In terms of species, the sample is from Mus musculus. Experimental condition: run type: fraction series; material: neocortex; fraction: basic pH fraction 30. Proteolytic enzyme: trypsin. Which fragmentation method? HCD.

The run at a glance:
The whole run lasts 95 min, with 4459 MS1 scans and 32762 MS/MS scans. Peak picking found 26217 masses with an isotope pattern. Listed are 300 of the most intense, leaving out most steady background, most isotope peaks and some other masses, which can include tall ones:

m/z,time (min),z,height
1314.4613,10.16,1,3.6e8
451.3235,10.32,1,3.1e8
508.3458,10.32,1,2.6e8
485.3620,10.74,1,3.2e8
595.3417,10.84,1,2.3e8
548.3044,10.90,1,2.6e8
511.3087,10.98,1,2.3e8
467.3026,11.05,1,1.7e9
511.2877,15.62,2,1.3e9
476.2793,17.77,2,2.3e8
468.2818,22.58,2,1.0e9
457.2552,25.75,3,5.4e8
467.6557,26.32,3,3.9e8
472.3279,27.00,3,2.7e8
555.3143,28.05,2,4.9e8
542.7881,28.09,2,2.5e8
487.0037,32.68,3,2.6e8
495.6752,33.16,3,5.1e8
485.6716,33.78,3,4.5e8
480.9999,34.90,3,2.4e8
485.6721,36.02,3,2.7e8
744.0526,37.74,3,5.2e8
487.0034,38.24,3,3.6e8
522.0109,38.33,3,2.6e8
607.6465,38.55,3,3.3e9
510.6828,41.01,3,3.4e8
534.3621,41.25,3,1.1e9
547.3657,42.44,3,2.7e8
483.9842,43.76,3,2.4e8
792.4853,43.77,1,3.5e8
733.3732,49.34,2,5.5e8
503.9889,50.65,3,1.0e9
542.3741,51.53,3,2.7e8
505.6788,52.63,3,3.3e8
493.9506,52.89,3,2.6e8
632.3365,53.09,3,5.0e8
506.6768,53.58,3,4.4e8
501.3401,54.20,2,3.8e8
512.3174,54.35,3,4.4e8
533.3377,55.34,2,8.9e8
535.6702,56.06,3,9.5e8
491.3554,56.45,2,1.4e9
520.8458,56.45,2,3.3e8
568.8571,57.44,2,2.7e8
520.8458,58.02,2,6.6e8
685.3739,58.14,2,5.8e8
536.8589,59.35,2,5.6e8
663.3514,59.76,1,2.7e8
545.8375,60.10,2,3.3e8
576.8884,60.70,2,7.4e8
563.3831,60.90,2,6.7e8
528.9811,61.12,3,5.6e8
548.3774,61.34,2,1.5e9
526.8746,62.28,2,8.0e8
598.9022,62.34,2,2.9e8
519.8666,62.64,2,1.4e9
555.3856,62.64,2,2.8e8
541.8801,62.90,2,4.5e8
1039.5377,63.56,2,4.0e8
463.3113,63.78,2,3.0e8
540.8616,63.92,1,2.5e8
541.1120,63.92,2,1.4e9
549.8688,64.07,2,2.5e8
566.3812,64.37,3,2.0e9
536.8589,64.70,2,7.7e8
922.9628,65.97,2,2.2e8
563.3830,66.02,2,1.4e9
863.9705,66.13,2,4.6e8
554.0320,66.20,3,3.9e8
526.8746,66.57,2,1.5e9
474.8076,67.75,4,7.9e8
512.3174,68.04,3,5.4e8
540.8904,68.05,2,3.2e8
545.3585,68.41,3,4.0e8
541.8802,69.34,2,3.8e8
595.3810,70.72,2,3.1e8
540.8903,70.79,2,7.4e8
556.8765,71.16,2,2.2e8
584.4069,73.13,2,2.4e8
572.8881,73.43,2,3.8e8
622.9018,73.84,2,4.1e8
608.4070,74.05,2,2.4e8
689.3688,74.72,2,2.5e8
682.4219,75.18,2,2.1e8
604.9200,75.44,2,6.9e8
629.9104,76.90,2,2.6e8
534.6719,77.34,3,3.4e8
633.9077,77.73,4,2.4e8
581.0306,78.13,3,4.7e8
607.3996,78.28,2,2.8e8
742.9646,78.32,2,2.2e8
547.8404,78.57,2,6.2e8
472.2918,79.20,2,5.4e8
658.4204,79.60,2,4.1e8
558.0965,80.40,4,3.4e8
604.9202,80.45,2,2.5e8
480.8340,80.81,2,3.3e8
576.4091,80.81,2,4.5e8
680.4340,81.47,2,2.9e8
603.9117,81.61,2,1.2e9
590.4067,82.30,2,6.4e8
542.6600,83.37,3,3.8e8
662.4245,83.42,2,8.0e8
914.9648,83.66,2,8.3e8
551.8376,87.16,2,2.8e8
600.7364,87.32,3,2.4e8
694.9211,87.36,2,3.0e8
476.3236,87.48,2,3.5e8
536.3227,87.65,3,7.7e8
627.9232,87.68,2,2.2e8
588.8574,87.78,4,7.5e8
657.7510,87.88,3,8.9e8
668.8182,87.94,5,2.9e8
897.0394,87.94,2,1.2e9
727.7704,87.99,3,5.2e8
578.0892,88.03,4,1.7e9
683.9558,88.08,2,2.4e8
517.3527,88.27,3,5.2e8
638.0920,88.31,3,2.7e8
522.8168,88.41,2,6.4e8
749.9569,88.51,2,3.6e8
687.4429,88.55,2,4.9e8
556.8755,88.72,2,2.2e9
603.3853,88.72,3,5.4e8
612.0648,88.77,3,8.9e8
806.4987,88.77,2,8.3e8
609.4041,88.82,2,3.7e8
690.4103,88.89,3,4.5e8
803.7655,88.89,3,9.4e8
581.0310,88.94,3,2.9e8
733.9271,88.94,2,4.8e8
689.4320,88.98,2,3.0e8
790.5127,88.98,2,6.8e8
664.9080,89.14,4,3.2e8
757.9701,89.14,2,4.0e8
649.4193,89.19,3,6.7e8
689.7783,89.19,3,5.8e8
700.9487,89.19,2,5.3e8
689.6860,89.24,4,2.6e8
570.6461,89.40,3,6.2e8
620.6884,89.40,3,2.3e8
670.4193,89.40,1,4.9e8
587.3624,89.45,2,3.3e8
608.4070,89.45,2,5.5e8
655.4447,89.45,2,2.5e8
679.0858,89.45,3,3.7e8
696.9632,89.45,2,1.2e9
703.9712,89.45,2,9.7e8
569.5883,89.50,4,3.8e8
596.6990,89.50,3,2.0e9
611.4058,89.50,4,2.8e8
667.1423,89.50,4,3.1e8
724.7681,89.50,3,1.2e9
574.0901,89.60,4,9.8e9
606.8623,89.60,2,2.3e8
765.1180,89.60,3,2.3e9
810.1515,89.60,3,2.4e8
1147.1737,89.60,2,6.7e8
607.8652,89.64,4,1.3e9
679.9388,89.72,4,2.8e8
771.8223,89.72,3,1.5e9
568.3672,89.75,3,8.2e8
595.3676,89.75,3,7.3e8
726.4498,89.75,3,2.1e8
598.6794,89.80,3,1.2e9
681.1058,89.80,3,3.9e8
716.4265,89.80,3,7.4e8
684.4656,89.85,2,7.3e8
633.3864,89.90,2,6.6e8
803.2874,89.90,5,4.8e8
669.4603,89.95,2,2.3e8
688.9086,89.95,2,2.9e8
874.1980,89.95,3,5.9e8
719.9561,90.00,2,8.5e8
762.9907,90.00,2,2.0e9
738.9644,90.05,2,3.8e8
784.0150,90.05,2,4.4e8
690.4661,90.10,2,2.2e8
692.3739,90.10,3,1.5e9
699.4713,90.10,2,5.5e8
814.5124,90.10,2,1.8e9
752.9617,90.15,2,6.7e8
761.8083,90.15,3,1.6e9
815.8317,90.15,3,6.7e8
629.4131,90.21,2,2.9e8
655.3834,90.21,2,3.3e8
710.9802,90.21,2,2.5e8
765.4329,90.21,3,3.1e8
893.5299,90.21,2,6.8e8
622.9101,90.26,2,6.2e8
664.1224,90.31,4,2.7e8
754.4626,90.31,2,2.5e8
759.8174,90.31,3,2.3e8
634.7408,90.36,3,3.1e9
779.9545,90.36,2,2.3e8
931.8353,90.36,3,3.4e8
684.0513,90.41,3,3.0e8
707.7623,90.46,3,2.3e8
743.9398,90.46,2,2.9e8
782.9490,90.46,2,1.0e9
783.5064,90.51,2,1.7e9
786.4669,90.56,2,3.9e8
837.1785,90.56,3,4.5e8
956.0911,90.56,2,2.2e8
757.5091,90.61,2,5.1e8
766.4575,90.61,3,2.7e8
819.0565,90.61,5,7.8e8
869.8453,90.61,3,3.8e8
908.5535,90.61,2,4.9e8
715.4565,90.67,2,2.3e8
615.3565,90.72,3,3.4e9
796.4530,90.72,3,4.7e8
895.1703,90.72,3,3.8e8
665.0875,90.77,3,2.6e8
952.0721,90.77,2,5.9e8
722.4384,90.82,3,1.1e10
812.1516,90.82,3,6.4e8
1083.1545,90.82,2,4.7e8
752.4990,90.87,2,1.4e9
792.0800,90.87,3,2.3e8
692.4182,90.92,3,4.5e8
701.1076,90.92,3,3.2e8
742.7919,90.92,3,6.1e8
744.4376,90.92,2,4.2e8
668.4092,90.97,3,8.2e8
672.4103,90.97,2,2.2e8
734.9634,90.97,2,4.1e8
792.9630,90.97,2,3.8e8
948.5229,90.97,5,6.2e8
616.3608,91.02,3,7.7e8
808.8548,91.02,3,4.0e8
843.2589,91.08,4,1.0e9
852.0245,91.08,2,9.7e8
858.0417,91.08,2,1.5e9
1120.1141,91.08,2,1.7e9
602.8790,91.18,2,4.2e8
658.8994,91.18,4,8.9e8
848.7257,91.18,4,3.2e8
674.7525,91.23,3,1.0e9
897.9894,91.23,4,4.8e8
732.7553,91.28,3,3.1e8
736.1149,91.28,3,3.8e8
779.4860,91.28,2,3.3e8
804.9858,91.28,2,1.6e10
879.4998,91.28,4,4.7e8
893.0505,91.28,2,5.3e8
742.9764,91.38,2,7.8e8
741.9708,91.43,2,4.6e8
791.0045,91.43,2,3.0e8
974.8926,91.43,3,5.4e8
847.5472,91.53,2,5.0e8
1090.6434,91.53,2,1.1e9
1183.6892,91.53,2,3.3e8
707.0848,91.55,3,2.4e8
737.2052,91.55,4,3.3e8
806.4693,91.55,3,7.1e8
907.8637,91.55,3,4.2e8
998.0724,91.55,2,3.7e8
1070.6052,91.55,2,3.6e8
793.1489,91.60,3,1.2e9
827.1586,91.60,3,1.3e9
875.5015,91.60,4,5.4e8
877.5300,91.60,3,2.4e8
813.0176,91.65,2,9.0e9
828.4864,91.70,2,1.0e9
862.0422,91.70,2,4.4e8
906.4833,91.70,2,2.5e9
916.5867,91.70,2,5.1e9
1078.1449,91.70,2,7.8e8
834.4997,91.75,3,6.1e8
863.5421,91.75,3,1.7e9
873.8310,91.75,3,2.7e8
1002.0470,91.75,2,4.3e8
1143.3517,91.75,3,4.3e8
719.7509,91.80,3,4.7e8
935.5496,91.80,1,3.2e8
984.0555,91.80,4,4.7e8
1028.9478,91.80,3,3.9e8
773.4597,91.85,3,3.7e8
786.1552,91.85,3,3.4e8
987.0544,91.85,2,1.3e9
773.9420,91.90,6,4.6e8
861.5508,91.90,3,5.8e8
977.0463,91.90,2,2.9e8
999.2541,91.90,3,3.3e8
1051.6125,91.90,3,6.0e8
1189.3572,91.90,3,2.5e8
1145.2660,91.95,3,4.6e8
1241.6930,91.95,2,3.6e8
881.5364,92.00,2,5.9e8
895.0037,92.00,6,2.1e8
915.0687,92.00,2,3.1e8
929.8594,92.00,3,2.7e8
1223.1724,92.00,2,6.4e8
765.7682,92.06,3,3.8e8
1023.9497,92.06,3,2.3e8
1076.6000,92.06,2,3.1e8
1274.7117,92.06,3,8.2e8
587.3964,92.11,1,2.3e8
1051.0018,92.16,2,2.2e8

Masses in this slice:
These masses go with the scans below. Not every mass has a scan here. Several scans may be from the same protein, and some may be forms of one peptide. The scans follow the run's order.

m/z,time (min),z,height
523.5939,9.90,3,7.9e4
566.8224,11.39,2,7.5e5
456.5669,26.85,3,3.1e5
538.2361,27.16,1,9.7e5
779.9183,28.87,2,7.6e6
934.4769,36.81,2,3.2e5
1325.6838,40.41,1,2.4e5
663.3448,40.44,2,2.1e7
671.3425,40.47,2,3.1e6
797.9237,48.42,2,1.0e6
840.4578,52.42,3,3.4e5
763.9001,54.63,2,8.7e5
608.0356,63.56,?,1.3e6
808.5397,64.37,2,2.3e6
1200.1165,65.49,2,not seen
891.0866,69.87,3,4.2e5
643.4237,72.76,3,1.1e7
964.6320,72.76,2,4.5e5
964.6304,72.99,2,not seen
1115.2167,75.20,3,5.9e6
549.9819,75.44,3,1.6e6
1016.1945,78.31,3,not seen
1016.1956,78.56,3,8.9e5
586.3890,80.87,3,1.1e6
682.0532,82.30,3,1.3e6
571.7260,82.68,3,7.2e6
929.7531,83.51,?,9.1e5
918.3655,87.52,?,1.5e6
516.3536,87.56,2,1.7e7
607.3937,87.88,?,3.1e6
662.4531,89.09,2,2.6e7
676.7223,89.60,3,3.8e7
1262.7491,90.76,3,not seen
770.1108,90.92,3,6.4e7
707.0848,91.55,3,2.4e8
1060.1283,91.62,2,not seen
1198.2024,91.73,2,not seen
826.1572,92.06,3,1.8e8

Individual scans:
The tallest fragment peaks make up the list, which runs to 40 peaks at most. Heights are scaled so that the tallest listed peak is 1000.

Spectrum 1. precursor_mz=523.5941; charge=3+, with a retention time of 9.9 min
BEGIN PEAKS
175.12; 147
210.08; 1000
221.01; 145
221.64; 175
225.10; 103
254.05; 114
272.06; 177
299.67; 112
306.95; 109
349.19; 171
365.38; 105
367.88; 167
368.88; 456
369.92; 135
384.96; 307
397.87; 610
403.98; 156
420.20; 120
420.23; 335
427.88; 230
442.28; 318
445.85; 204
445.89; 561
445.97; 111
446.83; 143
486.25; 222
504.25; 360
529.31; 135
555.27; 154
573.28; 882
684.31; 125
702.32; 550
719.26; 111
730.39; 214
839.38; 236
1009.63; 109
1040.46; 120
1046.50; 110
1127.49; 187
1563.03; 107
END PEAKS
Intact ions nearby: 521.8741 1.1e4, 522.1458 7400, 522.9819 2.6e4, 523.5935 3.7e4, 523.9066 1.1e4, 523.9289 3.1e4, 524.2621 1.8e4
What it could be:
1. [TMTpro]-HSSNHESHSSR: 0.99
Source protein: Phosphatidylserine synthase 1 (Ptdss1, Q99LH2)
Peak annotations:
175.12  y1
221.64  b1^2
299.67  b3-H2O^2
349.19  y3
420.20  y7^2
442.28  b1
486.25  y4
529.31  b2
555.27  y5-H2O
573.28  y5
684.31  y6-H2O
702.32  y6
730.39  b4
839.38  y7
1040.46  y9
1127.49  y10

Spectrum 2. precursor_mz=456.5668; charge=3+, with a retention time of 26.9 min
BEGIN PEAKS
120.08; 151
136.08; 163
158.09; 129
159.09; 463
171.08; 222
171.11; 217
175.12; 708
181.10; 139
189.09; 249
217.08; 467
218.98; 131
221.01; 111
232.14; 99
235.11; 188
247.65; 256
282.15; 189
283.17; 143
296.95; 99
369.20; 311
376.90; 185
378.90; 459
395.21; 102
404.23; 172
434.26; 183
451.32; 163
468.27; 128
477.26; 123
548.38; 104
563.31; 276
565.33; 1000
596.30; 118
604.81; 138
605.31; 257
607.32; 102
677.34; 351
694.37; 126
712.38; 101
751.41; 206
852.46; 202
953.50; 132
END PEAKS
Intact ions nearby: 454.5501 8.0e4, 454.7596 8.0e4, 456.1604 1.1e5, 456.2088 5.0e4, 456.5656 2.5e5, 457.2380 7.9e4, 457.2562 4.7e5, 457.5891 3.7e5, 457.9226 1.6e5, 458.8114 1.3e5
What it could be:
1. [TMTpro]-YPEGSPEER: 0.35
2. something else: 0.65
Source protein: Protein-glutamine gamma-glutamyltransferase 2 (Tgm2, P21981), if the peptide is right
Peak annotations:
136.08  imm Y
158.09  y1-NH3
175.12  y1
468.27  b1
565.33  b2
694.37  b3
751.41  b4

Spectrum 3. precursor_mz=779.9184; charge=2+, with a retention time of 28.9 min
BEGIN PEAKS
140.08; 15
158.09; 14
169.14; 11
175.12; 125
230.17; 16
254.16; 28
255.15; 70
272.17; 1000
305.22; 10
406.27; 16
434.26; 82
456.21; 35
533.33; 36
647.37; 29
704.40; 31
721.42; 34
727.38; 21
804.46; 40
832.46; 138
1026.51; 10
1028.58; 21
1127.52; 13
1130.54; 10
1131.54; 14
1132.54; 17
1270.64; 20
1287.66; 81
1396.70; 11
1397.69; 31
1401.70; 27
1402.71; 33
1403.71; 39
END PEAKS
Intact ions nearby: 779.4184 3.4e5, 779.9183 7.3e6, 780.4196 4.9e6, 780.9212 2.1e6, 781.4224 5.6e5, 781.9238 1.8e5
What it could be:
1. [TMTpro]-EVNGQPVGSDPR: 0.99
Source protein: MAGUK p55 subfamily member 2 (Mpp2, Q9WV34)
Peak annotations:
158.09  y1-NH3
175.12  y1
254.16  y2-H2O
255.15  y2-NH3
272.17  y2
305.22  intact tag
406.27  a1
434.26  b1
456.21  internal-PVGSD
533.33  b2
647.37  b3
704.40  b4
727.38  y7
804.46  a5
832.46  b5
1026.51  y10
1028.58  b7
1270.64  b10-NH3
1287.66  b10

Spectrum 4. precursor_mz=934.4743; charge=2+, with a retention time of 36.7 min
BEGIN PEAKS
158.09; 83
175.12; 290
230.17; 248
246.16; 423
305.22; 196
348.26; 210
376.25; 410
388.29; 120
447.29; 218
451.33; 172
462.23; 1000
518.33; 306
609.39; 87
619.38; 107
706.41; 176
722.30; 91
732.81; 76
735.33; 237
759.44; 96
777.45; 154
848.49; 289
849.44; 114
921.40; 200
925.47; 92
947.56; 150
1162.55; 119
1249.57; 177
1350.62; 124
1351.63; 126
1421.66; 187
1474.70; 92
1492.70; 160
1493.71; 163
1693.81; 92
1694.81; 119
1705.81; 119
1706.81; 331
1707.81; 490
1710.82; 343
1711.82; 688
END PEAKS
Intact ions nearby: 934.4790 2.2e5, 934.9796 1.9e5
What it could be:
1. [TMTpro]-AAATSAAVGESADSEAR: 0.99
Source protein: Pantothenate kinase 2, mitochondrial (Pank2, Q7M753)
Peak annotations:
158.09  y1-NH3
175.12  y1
246.16  y2
305.22  intact tag
348.26  a1
376.25  b1
447.29  b2
462.23  y4
518.33  b3
619.38  b4
706.41  b5
735.33  y7
759.44  b6-H2O
777.45  b6
848.49  b7
921.40  y9
925.47  precursor-H2O^2
947.56  b8
1162.55  y12
1249.57  y13
1350.62  y14
1351.63  y14 M+1
1421.66  y15
1474.70  y16-H2O
1492.70  y16
1493.71  y16 M+1

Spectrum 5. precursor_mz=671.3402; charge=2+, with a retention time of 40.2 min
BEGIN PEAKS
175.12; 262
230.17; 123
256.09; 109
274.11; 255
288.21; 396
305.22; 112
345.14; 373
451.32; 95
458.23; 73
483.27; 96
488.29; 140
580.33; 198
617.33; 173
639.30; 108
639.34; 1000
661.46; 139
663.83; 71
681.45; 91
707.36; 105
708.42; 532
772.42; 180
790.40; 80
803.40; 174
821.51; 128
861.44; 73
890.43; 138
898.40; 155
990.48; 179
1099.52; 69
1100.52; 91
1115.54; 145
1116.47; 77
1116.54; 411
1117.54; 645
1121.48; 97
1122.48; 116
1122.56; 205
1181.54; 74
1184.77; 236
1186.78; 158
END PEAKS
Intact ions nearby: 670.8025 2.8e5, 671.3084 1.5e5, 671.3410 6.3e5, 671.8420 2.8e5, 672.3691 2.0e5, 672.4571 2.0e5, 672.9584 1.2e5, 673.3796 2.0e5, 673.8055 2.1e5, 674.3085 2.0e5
What it could be:
1. [TMTpro]-M[Oxidation]SGEEAEIR: 0.99
Source protein: ATP-dependent RNA helicase A (Dhx9, O70133)
Peak annotations:
175.12  y1
288.21  y2
305.22  intact tag
488.29  y4
617.33  y5
639.34  precursor-CH4SO^2
790.40  b5-CH4SO
803.40  y7
861.44  b6-CH4SO
890.43  y8
990.48  b7-CH4SO

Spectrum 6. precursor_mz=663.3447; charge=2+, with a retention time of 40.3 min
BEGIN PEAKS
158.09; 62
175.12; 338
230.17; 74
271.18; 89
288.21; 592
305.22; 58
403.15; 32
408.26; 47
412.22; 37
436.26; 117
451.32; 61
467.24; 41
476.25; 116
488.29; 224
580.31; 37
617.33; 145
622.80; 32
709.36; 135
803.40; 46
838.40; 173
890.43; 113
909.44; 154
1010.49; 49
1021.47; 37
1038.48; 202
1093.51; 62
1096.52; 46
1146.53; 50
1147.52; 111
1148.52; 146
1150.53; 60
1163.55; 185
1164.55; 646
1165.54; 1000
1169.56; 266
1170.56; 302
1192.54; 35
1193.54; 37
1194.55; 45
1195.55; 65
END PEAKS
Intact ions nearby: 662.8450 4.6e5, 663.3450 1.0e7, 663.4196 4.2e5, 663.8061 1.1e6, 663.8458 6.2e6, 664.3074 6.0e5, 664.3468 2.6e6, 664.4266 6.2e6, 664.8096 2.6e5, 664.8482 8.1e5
Against scan 5, this peptide measures about 15.99 Da lighter. The peaks in common include scan 5's y1, y2, y4, y5, y7 and y8.
What it could be:
1. [TMTpro]-MSGEEAEIR: 0.99
Source protein: ATP-dependent RNA helicase A (Dhx9, O70133)
Peak annotations:
158.09  y1-NH3
175.12  y1
271.18  y2-NH3
288.21  y2
305.22  intact tag
403.15  internal-SGEE
408.26  a1
436.26  b1
488.29  y4
580.31  b3
617.33  y5
709.36  b4
803.40  y7
838.40  b5
890.43  y8
909.44  b6
1010.49  a7
1038.48  b7

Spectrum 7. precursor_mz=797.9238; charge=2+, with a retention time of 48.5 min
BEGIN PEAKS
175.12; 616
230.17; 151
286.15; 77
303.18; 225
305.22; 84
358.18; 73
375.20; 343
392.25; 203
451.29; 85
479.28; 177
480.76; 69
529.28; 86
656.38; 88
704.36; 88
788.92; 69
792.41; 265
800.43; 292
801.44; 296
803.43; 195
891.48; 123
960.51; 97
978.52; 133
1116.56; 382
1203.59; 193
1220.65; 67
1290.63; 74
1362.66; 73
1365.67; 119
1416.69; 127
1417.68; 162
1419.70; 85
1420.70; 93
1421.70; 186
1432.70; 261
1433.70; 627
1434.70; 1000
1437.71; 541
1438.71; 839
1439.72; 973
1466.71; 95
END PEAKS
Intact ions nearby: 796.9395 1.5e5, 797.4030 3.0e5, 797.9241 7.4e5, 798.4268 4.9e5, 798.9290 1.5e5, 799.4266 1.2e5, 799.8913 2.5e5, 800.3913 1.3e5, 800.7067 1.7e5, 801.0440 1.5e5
What it could be:
1. [TMTpro]-SSPSEVSLEAER: 0.99
Source protein: Osmosensitive cation channel TMEM63C (Tmem63c, Q8CBX0)
Peak annotations:
175.12  y1
286.15  y2-H2O
305.22  intact tag
358.18  y3-NH3
375.20  y3
392.25  b1
451.29  a2
479.28  b2
704.36  y6
788.92  precursor-H2O^2
792.41  b5
803.43  y7
891.48  b6
960.51  b7-H2O
978.52  b7
1116.56  y10
1203.59  y11
1220.65  b9

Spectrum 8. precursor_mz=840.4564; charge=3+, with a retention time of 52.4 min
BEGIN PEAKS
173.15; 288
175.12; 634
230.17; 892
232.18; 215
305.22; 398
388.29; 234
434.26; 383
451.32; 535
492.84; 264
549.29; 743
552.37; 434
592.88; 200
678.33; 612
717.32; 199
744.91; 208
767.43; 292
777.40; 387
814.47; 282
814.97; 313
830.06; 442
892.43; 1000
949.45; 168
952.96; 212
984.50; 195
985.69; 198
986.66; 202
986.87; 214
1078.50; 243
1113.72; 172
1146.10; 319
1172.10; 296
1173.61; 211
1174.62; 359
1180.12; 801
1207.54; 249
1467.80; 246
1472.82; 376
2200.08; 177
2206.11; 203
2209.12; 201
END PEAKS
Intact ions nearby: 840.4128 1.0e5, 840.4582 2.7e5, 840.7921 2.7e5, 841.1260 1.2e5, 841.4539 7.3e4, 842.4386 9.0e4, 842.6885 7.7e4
What it could be:
1. [TMTpro]-EDEVDGEEQAEK[TMTpro]TK[TMTpro]: 0.99
Source protein: Craniofacial development protein 1 (Cfdp1, O88271)
Peak annotations:
305.22  intact tag
434.26  b1
451.32  y1
492.84  y3^2
549.29  b2
552.37  y2
592.88  y5^2
678.33  b3
777.40  b4
814.47  y9^2
814.97  y9^2 M+1
892.43  b5
949.45  b6
984.50  b12^2
1078.50  b7
1113.72  y4
1207.54  b8

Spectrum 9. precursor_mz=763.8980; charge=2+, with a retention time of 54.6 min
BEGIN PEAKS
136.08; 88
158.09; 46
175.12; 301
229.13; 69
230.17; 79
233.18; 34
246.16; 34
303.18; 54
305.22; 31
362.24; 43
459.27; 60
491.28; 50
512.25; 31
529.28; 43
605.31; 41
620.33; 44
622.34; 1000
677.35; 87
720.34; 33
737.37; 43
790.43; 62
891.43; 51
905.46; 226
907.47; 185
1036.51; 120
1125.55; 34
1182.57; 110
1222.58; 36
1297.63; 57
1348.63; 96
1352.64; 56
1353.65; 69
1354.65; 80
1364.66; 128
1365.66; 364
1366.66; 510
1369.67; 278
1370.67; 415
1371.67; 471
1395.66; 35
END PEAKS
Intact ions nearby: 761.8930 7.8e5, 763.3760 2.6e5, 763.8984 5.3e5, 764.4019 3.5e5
What it could be:
1. [TMTpro]-GEEGLDYGGVAR: 0.99
Source protein: E3 ubiquitin-protein ligase Itchy (Itch, Q8C863) (or a close relative)
Peak annotations:
136.08  imm Y
158.09  y1-NH3
175.12  y1
229.13  y2-NH3
246.16  y2
305.22  intact tag
362.24  b1
459.27  y5
491.28  b2
605.31  y6-NH3
620.33  b3
622.34  y6
677.35  b4
720.34  y7-NH3
737.37  y7
790.43  b5
905.46  b6
907.47  y9
1036.51  y10
1125.55  b8
1182.57  b9

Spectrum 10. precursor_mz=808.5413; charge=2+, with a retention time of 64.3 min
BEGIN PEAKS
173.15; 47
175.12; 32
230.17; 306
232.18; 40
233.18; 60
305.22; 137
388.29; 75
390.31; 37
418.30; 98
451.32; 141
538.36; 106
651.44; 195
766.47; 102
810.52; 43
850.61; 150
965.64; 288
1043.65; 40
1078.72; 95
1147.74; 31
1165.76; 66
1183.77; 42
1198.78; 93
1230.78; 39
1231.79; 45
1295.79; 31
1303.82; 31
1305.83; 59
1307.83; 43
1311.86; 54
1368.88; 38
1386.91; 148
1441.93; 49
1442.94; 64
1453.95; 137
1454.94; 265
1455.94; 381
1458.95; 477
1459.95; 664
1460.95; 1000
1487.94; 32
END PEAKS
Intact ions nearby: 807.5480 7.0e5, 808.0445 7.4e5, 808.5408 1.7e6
What it could be:
1. [TMTpro]-IK[TMTpro]DILIHR: 0.60
2. something else: 0.40
Source protein: Coiled-coil domain containing 168 (Ccdc168, A0A571BEV2), if the peptide is right
Peak annotations:
175.12  y1
305.22  intact tag
390.31  a1
418.30  b1
538.36  y4
651.44  y5
766.47  y6
850.61  b2
965.64  b3
1078.72  b4
1198.78  y7

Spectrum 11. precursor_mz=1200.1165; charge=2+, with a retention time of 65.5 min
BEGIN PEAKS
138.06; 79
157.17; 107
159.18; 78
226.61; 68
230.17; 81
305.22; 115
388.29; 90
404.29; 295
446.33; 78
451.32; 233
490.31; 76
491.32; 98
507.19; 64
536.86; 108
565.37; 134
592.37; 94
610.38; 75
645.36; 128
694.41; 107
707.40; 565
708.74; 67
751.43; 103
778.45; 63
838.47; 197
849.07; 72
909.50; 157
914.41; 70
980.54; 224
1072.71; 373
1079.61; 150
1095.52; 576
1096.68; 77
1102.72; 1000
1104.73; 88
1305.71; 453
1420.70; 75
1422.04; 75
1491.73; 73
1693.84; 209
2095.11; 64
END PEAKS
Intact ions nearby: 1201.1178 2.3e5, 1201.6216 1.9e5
What it could be:
1. [TMTpro]-VSTNGSEDPEVAASGENK[TMTpro]: 0.90
Source protein: E3 ubiquitin-protein ligase Itchy (Itch, Q8C863)
Peak annotations:
305.22  intact tag
404.29  b1
451.32  y1
491.32  b2
565.37  y2
592.37  b3
694.41  y3
751.43  y4
838.47  y5
909.50  y6
980.54  y7
1079.61  y8
1305.71  y10
1693.84  y14

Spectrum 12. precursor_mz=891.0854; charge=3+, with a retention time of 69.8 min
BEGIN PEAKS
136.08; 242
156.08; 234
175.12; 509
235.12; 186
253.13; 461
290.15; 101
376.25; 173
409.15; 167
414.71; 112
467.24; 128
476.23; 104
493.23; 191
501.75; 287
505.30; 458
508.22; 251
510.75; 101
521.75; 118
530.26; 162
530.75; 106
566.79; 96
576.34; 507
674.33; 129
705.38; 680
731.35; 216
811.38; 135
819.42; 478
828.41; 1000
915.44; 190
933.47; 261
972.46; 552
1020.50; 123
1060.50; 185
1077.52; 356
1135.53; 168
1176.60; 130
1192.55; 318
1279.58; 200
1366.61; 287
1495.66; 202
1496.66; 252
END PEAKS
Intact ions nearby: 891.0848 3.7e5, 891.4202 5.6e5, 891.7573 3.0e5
What it could be:
1. [TMTpro]-AEAENNSGVESSGYGSPGPTWDR: 0.99
Source protein: a variant or close relative of ATP-dependent RNA helicase A (Dhx9, O70133)
Peak annotations:
136.08  imm Y
175.12  y1
290.15  y2
376.25  b1
414.71  y7^2
476.23  y3
505.30  b2
576.34  b3
674.33  y5
705.38  b4
731.35  y6
811.38  y7-NH3
819.42  b5
828.41  y7
915.44  y8
933.47  b6
972.46  y9
1020.50  b7
1060.50  b8-NH3
1077.52  b8
1135.53  y10
1176.60  b9
1192.55  y11
1279.58  y12
1366.61  y13
1495.66  y14
1496.66  y14 M+1

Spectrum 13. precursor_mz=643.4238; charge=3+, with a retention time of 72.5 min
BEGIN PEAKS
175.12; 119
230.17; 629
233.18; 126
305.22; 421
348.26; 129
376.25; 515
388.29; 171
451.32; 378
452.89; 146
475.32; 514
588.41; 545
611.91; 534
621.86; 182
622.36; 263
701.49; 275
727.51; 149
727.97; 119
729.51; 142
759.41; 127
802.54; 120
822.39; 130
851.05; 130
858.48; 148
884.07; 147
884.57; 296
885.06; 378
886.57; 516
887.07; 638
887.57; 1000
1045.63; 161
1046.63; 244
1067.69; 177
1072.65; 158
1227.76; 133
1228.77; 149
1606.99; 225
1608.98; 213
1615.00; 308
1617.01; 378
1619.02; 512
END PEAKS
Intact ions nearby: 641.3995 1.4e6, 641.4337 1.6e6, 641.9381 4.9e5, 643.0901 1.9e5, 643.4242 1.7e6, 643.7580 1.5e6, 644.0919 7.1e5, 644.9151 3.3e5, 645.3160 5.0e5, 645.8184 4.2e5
What it could be:
1. [TMTpro]-AVLLTQDK[TMTpro]K[TMTpro]: 0.99
Source protein: tRNA (guanine(6)-N(2))-methyltransferase THUMP3 (Thumpd3, P97770)
Peak annotations:
305.22  intact tag
348.26  a1
376.25  b1
451.32  y1
475.32  b2
588.41  b3
701.49  b4
802.54  b5
1045.63  b7
1227.76  y5
1228.77  y5 M+1

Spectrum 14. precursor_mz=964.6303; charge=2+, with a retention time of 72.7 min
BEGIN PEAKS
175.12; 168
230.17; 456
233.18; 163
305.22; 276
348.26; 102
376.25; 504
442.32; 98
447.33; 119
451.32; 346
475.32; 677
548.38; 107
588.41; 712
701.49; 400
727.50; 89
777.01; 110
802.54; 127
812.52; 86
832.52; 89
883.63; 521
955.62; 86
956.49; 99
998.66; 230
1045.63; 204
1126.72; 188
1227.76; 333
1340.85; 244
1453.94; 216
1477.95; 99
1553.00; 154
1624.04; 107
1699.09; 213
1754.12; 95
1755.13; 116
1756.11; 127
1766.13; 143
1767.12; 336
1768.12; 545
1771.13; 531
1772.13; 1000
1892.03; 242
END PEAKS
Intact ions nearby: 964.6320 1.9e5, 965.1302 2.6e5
The same neutral mass as scan 13, in a different charge state and at about the same time. Recurring here: scan 13's b1, b2, b3, b4, b5, b7, y1 and y5.
What it could be:
1. [TMTpro]-AVLLTQDK[TMTpro]K[TMTpro]: 0.99
Source protein: tRNA (guanine(6)-N(2))-methyltransferase THUMP3 (Thumpd3, P97770)
Peak annotations:
305.22  intact tag
348.26  a1
376.25  b1
447.33  a2
451.32  y1
475.32  b2
588.41  b3
701.49  b4
777.01  y8^2
802.54  b5
883.63  y2
955.62  precursor-H2O^2
998.66  y3
1045.63  b7
1126.72  y4
1227.76  y5
1340.85  y6
1453.94  y7
1477.95  b8
1553.00  y8

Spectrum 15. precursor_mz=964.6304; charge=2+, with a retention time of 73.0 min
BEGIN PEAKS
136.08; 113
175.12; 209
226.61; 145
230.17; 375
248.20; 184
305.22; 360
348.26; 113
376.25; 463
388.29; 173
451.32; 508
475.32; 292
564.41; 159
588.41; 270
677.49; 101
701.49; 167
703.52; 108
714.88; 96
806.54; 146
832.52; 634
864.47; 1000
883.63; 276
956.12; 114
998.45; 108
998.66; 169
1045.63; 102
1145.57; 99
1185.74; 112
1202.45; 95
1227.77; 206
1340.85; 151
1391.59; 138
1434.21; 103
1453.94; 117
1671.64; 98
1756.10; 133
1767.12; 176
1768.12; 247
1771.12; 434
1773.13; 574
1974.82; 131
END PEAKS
The same precursor as scan 14 and at about the same time. The peaks in common include scan 14's b4, b7, y1, y2, y3, y5, y6 and y7.
What it could be:
1. [TMTpro]-AVLLTQDK[TMTpro]K[TMTpro]: 0.99
Source protein: tRNA (guanine(6)-N(2))-methyltransferase THUMP3 (Thumpd3, P97770)
Peak annotations:
305.22  intact tag
348.26  a1
376.25  b1
451.32  y1
475.32  b2
588.41  b3
701.49  b4
883.63  y2
956.12  precursor-NH3^2
998.66  y3
1045.63  b7
1227.77  y5
1340.85  y6
1453.94  y7

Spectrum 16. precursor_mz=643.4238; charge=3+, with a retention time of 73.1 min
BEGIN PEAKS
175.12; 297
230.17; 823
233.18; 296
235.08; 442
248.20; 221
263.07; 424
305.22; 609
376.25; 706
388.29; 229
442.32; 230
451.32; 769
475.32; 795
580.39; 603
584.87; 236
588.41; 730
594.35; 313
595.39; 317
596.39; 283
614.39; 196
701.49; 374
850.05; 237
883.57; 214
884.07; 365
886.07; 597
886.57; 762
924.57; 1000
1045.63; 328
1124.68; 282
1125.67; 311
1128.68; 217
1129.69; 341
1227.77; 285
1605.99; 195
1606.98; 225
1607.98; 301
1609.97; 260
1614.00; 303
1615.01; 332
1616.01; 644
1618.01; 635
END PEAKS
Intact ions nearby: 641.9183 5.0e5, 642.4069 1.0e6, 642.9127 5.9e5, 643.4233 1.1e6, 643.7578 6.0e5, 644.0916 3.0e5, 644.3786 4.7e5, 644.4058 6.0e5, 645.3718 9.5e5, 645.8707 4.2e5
Same precursor as scan 13. Shared peaks include that scan's b1, b2, b3, b4, b7, y1 and y5.
What it could be:
1. [TMTpro]-AVLLTQDK[TMTpro]K[TMTpro]: 0.99
Source protein: tRNA (guanine(6)-N(2))-methyltransferase THUMP3 (Thumpd3, P97770)
Peak annotations:
305.22  intact tag
376.25  b1
442.32  y2^2
451.32  y1
475.32  b2
588.41  b3
614.39  y5^2
701.49  b4
1045.63  b7
1227.77  y5

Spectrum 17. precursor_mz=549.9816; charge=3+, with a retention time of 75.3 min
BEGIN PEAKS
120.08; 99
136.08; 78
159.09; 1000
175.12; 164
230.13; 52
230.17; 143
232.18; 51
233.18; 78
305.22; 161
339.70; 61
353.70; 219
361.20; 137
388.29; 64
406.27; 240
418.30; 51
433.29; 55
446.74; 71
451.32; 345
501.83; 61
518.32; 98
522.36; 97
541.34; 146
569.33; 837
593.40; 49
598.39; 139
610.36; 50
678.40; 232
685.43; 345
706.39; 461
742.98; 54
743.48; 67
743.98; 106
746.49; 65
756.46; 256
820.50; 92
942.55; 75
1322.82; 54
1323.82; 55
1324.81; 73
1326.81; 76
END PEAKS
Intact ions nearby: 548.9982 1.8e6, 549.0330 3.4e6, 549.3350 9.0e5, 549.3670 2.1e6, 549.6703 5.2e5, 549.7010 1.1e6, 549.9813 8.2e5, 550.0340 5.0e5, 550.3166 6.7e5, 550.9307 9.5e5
What it could be:
1. [TMTpro]-TYHWASFK[TMTpro]: 0.99
Source protein: Phosphatidylserine synthase 1 (Ptdss1, Q99LH2)
Peak annotations:
120.08  imm F
136.08  imm Y
159.09  imm W
305.22  intact tag
353.70  b3^2
406.27  b1
446.74  b4^2
451.32  y1
541.34  a2
569.33  b2
598.39  y2
678.40  a3
685.43  y3
706.39  b3
756.46  y4
942.55  y5

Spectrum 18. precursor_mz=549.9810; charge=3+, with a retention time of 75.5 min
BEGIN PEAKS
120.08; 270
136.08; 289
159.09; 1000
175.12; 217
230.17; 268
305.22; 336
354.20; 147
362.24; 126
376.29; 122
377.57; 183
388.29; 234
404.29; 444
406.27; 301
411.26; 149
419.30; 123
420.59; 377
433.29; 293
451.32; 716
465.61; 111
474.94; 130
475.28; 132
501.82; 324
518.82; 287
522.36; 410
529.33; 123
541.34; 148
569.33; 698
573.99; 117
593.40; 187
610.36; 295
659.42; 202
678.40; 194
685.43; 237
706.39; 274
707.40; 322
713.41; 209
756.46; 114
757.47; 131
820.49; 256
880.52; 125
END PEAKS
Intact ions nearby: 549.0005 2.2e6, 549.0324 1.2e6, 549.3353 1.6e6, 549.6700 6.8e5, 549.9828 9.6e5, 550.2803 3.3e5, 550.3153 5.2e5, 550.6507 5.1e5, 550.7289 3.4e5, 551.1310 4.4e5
Same precursor as scan 17 and at about the same time. The peaks in common include that scan's b1, b2, b3, y1, y3 and y4.
What it could be:
1. [TMTpro]-TYHWASFK[TMTpro]: 0.99
Source protein: Phosphatidylserine synthase 1 (Ptdss1, Q99LH2)
Peak annotations:
120.08  imm F
136.08  imm Y
159.09  imm W
305.22  intact tag
406.27  b1
451.32  y1
541.34  a2
569.33  b2
678.40  a3
685.43  y3
706.39  b3
756.46  y4

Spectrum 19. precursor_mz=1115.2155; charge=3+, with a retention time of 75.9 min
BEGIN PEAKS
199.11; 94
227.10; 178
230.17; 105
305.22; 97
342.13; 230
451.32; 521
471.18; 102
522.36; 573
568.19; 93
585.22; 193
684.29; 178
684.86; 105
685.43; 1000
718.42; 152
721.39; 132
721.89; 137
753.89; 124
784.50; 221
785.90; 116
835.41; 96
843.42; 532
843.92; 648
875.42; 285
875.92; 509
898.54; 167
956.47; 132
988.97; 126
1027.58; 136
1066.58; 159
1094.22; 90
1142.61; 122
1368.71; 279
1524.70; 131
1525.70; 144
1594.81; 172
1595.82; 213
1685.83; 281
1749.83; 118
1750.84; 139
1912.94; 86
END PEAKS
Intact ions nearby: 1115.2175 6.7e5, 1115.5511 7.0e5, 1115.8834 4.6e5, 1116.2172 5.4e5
What it could be:
1. [TMTpro]-QREPTM[Oxidation]QWQEDPEPEDENVYAK[TMTpro]: 0.90
Source protein: NADH dehydrogenase [ubiquinone] 1 beta subcomplex subunit 11, mitochondrial (Ndufb11, O09111)
Peak annotations:
199.11  internal-PT
227.10  internal-EP
305.22  intact tag
342.13  internal-EDP
451.32  y1
471.18  internal-EDPE
522.36  y2
585.22  internal-PEDEN
684.29  internal-PEDENV
684.86  y9^2
685.43  y3
718.42  b3
784.50  y4
875.42  b11^2
875.92  b11^2 M+1
898.54  y5
1027.58  y6
1142.61  y7
1368.71  y9
1594.81  y11
1595.82  y11 M+1
1685.83  b11-CH4SO
1749.83  b11
1750.84  b11 M+1

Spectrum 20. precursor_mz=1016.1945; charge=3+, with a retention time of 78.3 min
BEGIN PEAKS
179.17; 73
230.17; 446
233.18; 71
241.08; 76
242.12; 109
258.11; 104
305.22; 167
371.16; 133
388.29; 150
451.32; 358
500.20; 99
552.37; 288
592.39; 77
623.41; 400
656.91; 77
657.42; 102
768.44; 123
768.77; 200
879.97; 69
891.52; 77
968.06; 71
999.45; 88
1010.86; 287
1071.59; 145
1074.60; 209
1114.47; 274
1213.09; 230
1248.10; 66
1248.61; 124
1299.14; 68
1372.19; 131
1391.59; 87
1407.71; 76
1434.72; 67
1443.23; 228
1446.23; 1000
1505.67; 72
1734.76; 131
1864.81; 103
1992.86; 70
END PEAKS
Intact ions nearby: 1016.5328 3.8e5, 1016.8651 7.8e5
What it could be:
1. [Acetyl]-AQEEEDVRDYNLTEEQK[TMTpro]ATK[TMTpro]: 0.99
Source protein: Protein archease (Zbtb8os, Q505B7)
Peak annotations:
242.12  b2
305.22  intact tag
371.16  b3
451.32  y1
500.20  b4
552.37  y2
592.39  y5^2
623.41  y3
656.91  y6^2
657.42  y6^2 M+1
999.45  b8
1114.47  b9
1248.10  b18^2
1248.61  b18^2 M+1
1391.59  b11
1734.76  b14

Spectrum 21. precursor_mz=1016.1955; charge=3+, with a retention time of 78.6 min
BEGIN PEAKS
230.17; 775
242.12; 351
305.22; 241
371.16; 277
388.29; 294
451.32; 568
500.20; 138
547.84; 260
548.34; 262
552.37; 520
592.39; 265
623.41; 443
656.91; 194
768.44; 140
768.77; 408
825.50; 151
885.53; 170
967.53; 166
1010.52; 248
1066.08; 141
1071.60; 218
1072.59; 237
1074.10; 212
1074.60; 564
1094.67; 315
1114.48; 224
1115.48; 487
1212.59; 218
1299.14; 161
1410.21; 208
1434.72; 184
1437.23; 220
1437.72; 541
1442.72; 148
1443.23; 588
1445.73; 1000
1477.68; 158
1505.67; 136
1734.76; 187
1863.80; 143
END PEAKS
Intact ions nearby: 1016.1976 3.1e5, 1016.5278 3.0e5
The same precursor as scan 20 and at about the same time. The peaks in common include that scan's b4, b9, b14, y1, y2, y3, y5^2 and y6^2.
What it could be:
1. [Acetyl]-AQEEEDVRDYNLTEEQK[TMTpro]ATK[TMTpro]: 0.99
Source protein: Protein archease (Zbtb8os, Q505B7)
Peak annotations:
242.12  b2
305.22  intact tag
371.16  b3
451.32  y1
500.20  b4
552.37  y2
592.39  y5^2
623.41  y3
656.91  y6^2
885.53  y10^2
1010.52  precursor-NH3^3
1114.48  b9
1212.59  b17^2
1734.76  b14
1863.80  b15

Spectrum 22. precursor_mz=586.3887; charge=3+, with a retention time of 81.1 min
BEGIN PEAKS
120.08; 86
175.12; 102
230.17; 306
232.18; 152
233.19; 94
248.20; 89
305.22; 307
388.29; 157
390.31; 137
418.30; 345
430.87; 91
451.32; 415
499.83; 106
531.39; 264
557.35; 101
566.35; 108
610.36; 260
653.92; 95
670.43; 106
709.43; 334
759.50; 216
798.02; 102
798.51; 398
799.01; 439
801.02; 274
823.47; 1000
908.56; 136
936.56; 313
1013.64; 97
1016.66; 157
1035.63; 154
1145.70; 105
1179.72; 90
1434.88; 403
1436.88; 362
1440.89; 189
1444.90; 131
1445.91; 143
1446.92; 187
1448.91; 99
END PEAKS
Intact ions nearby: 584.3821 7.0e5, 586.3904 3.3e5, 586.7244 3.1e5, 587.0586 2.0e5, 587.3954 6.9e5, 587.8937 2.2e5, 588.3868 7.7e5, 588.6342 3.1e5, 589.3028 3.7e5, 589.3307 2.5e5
What it could be:
1. [TMTpro]-LILDK[TMTpro]DK[TMTpro]: 0.98
Source protein: Unconventional myosin-Va (Myo5a, Q99104)
Peak annotations:
305.22  intact tag
390.31  a1
418.30  b1
451.32  y1
499.83  y3^2
531.39  b2
557.35  y4^2
566.35  y2
653.92  b6^2
670.43  y6^2
759.50  b4

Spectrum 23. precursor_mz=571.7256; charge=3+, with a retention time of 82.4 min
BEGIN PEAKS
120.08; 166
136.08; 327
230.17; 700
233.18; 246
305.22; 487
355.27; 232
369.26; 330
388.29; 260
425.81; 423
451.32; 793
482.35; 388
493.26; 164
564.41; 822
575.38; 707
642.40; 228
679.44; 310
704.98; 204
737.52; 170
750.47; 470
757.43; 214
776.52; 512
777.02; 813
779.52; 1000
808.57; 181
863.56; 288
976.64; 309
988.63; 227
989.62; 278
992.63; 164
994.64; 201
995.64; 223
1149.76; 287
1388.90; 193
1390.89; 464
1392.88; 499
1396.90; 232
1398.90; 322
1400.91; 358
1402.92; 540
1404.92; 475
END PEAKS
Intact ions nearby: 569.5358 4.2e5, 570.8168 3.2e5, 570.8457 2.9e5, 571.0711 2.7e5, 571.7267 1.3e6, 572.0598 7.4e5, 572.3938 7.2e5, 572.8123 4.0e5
What it could be:
1. [TMTpro]-K[TMTpro]IIADIK[TMTpro]: 0.85
2. [TMTpro]-K[TMTpro]LIADLK[TMTpro]: 0.15
Source protein: Charged multivesicular body protein 2a (Chmp2a, Q9DB34) (or a close relative)
Peak annotations, assuming the first:
305.22  intact tag
369.26  b1^2
425.81  b2^2
451.32  y1
482.35  b3^2
564.41  y2
575.38  b5^2
679.44  y3
737.52  b1
750.47  y4
863.56  y5
976.64  y6
1149.76  b5

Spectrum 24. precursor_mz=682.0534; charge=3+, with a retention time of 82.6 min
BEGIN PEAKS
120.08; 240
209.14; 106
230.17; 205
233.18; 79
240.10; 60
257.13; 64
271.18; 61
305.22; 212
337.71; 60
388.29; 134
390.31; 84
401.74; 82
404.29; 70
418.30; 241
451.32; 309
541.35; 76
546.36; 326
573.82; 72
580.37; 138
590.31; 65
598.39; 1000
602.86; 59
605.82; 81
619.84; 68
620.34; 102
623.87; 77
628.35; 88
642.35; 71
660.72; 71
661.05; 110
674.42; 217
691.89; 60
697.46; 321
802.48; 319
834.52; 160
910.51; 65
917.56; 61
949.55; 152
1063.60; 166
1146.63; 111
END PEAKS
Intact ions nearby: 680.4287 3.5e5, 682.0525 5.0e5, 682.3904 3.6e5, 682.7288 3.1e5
What it could be:
1. [TMTpro]-LQQQFNM[Oxidation]HVFK[TMTpro]: 0.99
Source protein: Unconventional myosin-Va (Myo5a, Q99104)
Peak annotations:
120.08  imm F
257.13  internal-QQ
305.22  intact tag
390.31  a1
418.30  b1
451.32  y1
546.36  b2
598.39  y2
660.72  precursor-CH4SO^3
661.05  precursor-CH4SO^3 M+1
674.42  b3
697.46  y3
802.48  b4
834.52  y4
917.56  y5-CH4SO
949.55  b5
1063.60  b6
1146.63  b7-CH4SO

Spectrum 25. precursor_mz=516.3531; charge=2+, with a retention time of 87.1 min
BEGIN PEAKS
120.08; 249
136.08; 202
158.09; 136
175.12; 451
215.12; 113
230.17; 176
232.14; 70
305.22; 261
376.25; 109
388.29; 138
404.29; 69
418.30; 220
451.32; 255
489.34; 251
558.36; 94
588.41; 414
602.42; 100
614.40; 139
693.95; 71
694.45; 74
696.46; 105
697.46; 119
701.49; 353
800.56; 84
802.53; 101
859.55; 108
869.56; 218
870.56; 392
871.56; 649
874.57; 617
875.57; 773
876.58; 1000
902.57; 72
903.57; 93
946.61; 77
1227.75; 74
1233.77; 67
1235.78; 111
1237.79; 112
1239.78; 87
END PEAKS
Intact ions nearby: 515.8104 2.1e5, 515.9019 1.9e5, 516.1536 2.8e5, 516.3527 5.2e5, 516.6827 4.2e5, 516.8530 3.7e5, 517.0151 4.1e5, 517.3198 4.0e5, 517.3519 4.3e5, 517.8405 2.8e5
What it could be:
1. [TMTpro]-LAVLVGR: 0.99
Source protein: Midasin (Mdn1, A2ANY6)
Peak annotations:
158.09  y1-NH3
175.12  y1
215.12  y2-NH3
232.14  y2
305.22  intact tag
418.30  b1
489.34  b2
588.41  b3
614.40  y6
701.49  b4
800.56  b5

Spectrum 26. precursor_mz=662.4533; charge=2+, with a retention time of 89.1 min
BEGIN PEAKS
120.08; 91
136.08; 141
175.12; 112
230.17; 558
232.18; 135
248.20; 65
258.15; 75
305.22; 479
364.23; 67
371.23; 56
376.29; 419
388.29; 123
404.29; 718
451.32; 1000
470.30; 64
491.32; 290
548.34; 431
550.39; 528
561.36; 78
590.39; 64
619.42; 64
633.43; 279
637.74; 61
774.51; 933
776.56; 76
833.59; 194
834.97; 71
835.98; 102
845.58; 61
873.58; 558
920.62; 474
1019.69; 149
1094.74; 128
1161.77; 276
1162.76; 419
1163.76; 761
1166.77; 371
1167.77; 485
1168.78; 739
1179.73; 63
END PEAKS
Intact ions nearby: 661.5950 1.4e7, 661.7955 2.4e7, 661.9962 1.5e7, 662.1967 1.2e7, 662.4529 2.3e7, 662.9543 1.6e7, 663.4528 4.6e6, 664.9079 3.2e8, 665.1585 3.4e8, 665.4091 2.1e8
What it could be:
1. [TMTpro]-VSGILVK[TMTpro]: 0.95
Source protein: Cleavage and polyadenylation specificity factor subunit 3 (Cpsf3, Q9QXK7)
Peak annotations:
258.15  internal-SGI
305.22  intact tag
371.23  internal-SGIL
376.29  a1
404.29  b1
451.32  y1
491.32  b2
548.34  b3
550.39  y2
774.51  b5
776.56  y4
833.59  y5
845.58  a6
873.58  b6
920.62  y6

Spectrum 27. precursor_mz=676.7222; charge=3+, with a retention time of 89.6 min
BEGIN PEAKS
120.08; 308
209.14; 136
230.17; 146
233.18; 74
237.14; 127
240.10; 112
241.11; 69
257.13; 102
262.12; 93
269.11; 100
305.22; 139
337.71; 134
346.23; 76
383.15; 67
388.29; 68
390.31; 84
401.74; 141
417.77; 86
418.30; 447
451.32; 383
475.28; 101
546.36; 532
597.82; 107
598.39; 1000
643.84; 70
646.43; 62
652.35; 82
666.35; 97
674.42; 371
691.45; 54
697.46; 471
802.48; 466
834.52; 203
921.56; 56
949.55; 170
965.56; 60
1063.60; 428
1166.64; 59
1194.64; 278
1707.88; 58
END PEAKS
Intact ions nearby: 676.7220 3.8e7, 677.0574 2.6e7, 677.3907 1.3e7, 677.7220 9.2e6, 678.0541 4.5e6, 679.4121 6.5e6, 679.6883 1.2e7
Relative to scan 24, this peptide measures about 15.99 Da lighter. Recurring here: scan 24's b3, b4, b5, b6, y1, y2, y3 and y4.
What it could be:
1. [TMTpro]-LQQQFNMHVFK[TMTpro]: 0.99
Source protein: Unconventional myosin-Va (Myo5a, Q99104)
Peak annotations:
120.08  imm F
209.14  internal-HV-CO
237.14  internal-HV
241.11  internal-MH-CO
257.13  internal-QQ
262.12  internal-FN
269.11  internal-MH
305.22  intact tag
383.15  internal-NMH
390.31  a1
417.77  y4^2
418.30  b1
451.32  y1
546.36  b2
598.39  y2
646.43  a3
666.35  b8^2
674.42  b3
697.46  y3
802.48  b4
834.52  y4
921.56  a5
949.55  b5
965.56  y5
1063.60  b6
1166.64  a7
1194.64  b7

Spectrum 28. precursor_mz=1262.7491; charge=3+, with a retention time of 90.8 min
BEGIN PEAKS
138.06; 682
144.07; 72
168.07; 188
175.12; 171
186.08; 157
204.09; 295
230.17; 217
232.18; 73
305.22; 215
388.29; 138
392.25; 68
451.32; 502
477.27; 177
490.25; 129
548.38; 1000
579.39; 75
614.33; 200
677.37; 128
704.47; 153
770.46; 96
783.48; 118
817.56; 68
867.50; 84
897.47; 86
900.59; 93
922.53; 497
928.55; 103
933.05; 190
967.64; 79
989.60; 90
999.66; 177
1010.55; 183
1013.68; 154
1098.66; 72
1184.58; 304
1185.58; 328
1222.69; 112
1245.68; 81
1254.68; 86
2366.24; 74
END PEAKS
What it could be:
1. [TMTpro]-GDHPWIPK[TMTpro]PVQIPATSQPSQPVLGVPK[TMTpro]: 0.90
Source protein: Microtubule-associated protein 6 (Map6, Q7TSJ2)
Peak annotations:
305.22  intact tag
451.32  y1
477.27  b2
548.38  y2
614.33  b3
704.47  y4
770.46  b8^2
817.56  y5
897.47  b5
967.64  internal-PK[TMTpro]PVQI
1010.55  b6
1013.68  y7
1222.69  b17-NH3^2

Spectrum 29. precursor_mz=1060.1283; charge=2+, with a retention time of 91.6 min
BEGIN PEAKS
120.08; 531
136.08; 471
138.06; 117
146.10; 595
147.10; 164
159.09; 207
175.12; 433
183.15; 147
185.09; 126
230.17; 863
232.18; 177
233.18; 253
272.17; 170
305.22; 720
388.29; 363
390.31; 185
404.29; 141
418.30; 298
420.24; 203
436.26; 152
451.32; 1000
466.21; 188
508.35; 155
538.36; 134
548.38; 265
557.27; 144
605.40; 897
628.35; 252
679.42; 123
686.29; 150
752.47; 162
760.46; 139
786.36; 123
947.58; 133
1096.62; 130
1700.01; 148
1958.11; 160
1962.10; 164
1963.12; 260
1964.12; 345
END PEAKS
What it could be:
1. [TMTpro]-DIVQFVPFRDFK[TMTpro]: 0.90
Source protein: Copine-6 (Cpne6, Q9Z140)
Peak annotations:
120.08  imm F
305.22  intact tag
420.24  b1
451.32  y1
760.46  b4
1096.62  y6-NH3
1700.01  y11

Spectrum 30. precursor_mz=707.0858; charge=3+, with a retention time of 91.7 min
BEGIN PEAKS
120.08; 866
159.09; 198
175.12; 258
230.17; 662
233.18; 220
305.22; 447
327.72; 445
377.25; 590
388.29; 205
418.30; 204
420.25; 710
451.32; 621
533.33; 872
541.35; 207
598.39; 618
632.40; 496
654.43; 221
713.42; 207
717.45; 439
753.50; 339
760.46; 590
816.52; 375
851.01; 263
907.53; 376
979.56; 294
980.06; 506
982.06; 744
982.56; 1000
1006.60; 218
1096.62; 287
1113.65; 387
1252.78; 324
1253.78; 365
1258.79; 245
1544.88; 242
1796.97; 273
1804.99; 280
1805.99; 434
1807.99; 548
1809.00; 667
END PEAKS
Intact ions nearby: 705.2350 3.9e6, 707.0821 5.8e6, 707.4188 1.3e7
Same neutral mass as scan 29, at another charge and at about the same time. The peaks in common include scan 29's b1, b4 and y1.
What it could be:
1. [TMTpro]-DIVQFVPFRDFK[TMTpro]: 0.99
Source protein: Copine-6 (Cpne6, Q9Z140)
Peak annotations:
120.08  imm F
305.22  intact tag
420.25  b1
451.32  y1
533.33  b2
598.39  y2
632.40  b3
713.42  y3
760.46  b4
907.53  b5
1006.60  b6
1096.62  y6-NH3
1113.65  y6

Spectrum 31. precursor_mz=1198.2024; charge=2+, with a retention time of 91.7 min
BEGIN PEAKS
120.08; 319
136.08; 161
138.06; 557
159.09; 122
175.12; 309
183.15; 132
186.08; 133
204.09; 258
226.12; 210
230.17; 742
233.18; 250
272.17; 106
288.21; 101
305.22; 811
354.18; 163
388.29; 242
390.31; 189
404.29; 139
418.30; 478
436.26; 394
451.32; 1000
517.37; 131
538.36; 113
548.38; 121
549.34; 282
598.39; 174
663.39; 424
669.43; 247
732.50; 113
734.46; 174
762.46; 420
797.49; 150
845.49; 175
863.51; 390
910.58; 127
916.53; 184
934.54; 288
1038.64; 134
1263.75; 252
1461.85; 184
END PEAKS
What it could be:
1. [TMTpro]-MLNVTAPTPQQLQAFK[TMTpro]: 0.99
Source protein: Serine/threonine-protein kinase B-raf (Braf, P28028)
Peak annotations:
120.08  imm F
226.12  internal-PQ
305.22  intact tag
354.18  internal-PQQ
436.26  b1
451.32  y1
549.34  b2
598.39  y2
663.39  b3
669.43  y3
734.46  a4
762.46  b4
797.49  y4
845.49  b5-H2O
863.51  b5
910.58  y5
916.53  b6-H2O
934.54  b6
1038.64  y6
1263.75  y8
1461.85  y10

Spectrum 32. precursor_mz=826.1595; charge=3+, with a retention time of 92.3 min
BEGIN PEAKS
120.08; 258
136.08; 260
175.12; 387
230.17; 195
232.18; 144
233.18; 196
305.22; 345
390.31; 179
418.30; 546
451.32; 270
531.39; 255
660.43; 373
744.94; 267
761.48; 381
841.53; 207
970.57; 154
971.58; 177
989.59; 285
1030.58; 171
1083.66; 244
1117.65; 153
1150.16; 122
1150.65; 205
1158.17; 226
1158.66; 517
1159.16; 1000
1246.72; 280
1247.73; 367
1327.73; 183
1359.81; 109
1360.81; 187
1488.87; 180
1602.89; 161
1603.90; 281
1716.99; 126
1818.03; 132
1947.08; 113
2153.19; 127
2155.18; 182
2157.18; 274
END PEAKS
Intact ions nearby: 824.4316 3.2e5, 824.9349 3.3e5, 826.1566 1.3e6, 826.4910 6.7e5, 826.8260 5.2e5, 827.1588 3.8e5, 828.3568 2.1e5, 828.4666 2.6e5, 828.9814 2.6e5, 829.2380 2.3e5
What it could be:
1. [TMTpro]-LLETIDQLYLEYAK[TMTpro]R: 0.99
Source protein: Alpha-actinin-1 (Actn1, Q7TPR4)
Peak annotations:
136.08  imm Y
175.12  y1
305.22  intact tag
390.31  a1
418.30  b1
531.39  b2
660.43  b3
761.48  b4
841.53  y4
970.57  y5
971.58  b6-H2O
989.59  b6
1083.66  y6
1117.65  b7
1246.72  y7
1247.73  y7 M+1
1359.81  y8
1488.87  b10-H2O
1602.89  y10
1603.90  y10 M+1

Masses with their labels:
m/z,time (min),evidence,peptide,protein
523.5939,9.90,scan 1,[TMTpro]-HSSNHESHSSR,Ptdss1
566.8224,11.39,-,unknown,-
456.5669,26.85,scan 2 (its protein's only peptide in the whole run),[TMTpro]-YPEGSPEER (only a guess),"Tgm2, if the peptide is right (rests on one peptide)"
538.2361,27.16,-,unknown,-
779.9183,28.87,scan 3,[TMTpro]-EVNGQPVGSDPR,Mpp2
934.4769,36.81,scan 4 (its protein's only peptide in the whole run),[TMTpro]-AAATSAAVGESADSEAR,Pank2 (rests on one peptide)
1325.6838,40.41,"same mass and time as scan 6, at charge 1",[TMTpro]-MSGEEAEIR,Dhx9
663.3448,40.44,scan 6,[TMTpro]-MSGEEAEIR,Dhx9
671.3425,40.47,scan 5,[TMTpro]-M[Oxidation]SGEEAEIR,Dhx9
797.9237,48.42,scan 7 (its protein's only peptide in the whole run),[TMTpro]-SSPSEVSLEAER,Tmem63c (rests on one peptide)
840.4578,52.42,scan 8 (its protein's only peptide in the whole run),[TMTpro]-EDEVDGEEQAEK[TMTpro]TK[TMTpro],Cfdp1 (rests on one peptide)
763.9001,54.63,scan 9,[TMTpro]-GEEGLDYGGVAR,Itch (or a close relative)
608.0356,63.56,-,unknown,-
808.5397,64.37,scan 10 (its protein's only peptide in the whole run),[TMTpro]-IK[TMTpro]DILIHR (uncertain),"Ccdc168, if the peptide is right (rests on one peptide)"
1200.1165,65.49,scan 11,[TMTpro]-VSTNGSEDPEVAASGENK[TMTpro],Itch
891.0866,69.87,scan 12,[TMTpro]-AEAENNSGVESSGYGSPGPTWDR,a variant or close relative of Dhx9
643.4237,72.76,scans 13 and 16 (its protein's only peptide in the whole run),[TMTpro]-AVLLTQDK[TMTpro]K[TMTpro],Thumpd3 (rests on one peptide)
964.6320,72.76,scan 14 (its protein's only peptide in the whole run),[TMTpro]-AVLLTQDK[TMTpro]K[TMTpro],Thumpd3 (rests on one peptide)
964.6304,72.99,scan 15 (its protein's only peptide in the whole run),[TMTpro]-AVLLTQDK[TMTpro]K[TMTpro],Thumpd3 (rests on one peptide)
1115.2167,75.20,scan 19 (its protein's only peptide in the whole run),[TMTpro]-QREPTM[Oxidation]QWQEDPEPEDENVYAK[TMTpro],Ndufb11 (rests on one peptide)
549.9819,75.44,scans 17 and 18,[TMTpro]-TYHWASFK[TMTpro],Ptdss1
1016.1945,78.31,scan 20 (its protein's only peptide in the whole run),[Acetyl]-AQEEEDVRDYNLTEEQK[TMTpro]ATK[TMTpro],Zbtb8os (rests on one peptide)
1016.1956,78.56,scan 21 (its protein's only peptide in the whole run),[Acetyl]-AQEEEDVRDYNLTEEQK[TMTpro]ATK[TMTpro],Zbtb8os (rests on one peptide)
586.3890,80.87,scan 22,[TMTpro]-LILDK[TMTpro]DK[TMTpro],Myo5a
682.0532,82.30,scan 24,[TMTpro]-LQQQFNM[Oxidation]HVFK[TMTpro],Myo5a
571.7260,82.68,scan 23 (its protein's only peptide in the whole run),[TMTpro]-K[TMTpro]IIADIK[TMTpro],Chmp2a (or a close relative) (rests on one peptide)
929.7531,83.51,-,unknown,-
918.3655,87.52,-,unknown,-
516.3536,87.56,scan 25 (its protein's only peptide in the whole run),[TMTpro]-LAVLVGR,Mdn1 (rests on one peptide)
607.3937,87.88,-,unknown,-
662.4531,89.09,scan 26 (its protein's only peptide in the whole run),[TMTpro]-VSGILVK[TMTpro],Cpsf3 (rests on one peptide)
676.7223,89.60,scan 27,[TMTpro]-LQQQFNMHVFK[TMTpro],Myo5a
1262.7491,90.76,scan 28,[TMTpro]-GDHPWIPK[TMTpro]PVQIPATSQPSQPVLGVPK[TMTpro],Map6
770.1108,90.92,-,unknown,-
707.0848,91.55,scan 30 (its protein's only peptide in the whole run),[TMTpro]-DIVQFVPFRDFK[TMTpro],Cpne6 (rests on one peptide)
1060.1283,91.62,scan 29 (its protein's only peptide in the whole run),[TMTpro]-DIVQFVPFRDFK[TMTpro],Cpne6 (rests on one peptide)
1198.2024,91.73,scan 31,[TMTpro]-MLNVTAPTPQQLQAFK[TMTpro],Braf
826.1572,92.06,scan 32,[TMTpro]-LLETIDQLYLEYAK[TMTpro]R,Actn1

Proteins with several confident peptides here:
- Scans 1, 17 and 18: 2 peptides of Phosphatidylserine synthase 1 (Ptdss1, Q99LH2). These scans cover residues 244-251 and 446-456 of its 473 residues.
- Scans 5, 6 and 12: 2 peptides of ATP-dependent RNA helicase A (Dhx9, O70133) or of its close relatives.
- Scans 9 and 11: 2 peptides of E3 ubiquitin-protein ligase Itchy (Itch, Q8C863). These scans cover residues 175-192 and 544-555 of its 864 residues. 1 of the peptides could also come from a close relative.
- Scans 22, 24 and 27: 2 peptides of Unconventional myosin-Va (Myo5a, Q99104). These scans cover residues 461-471 and 734-740 of its 1853 residues.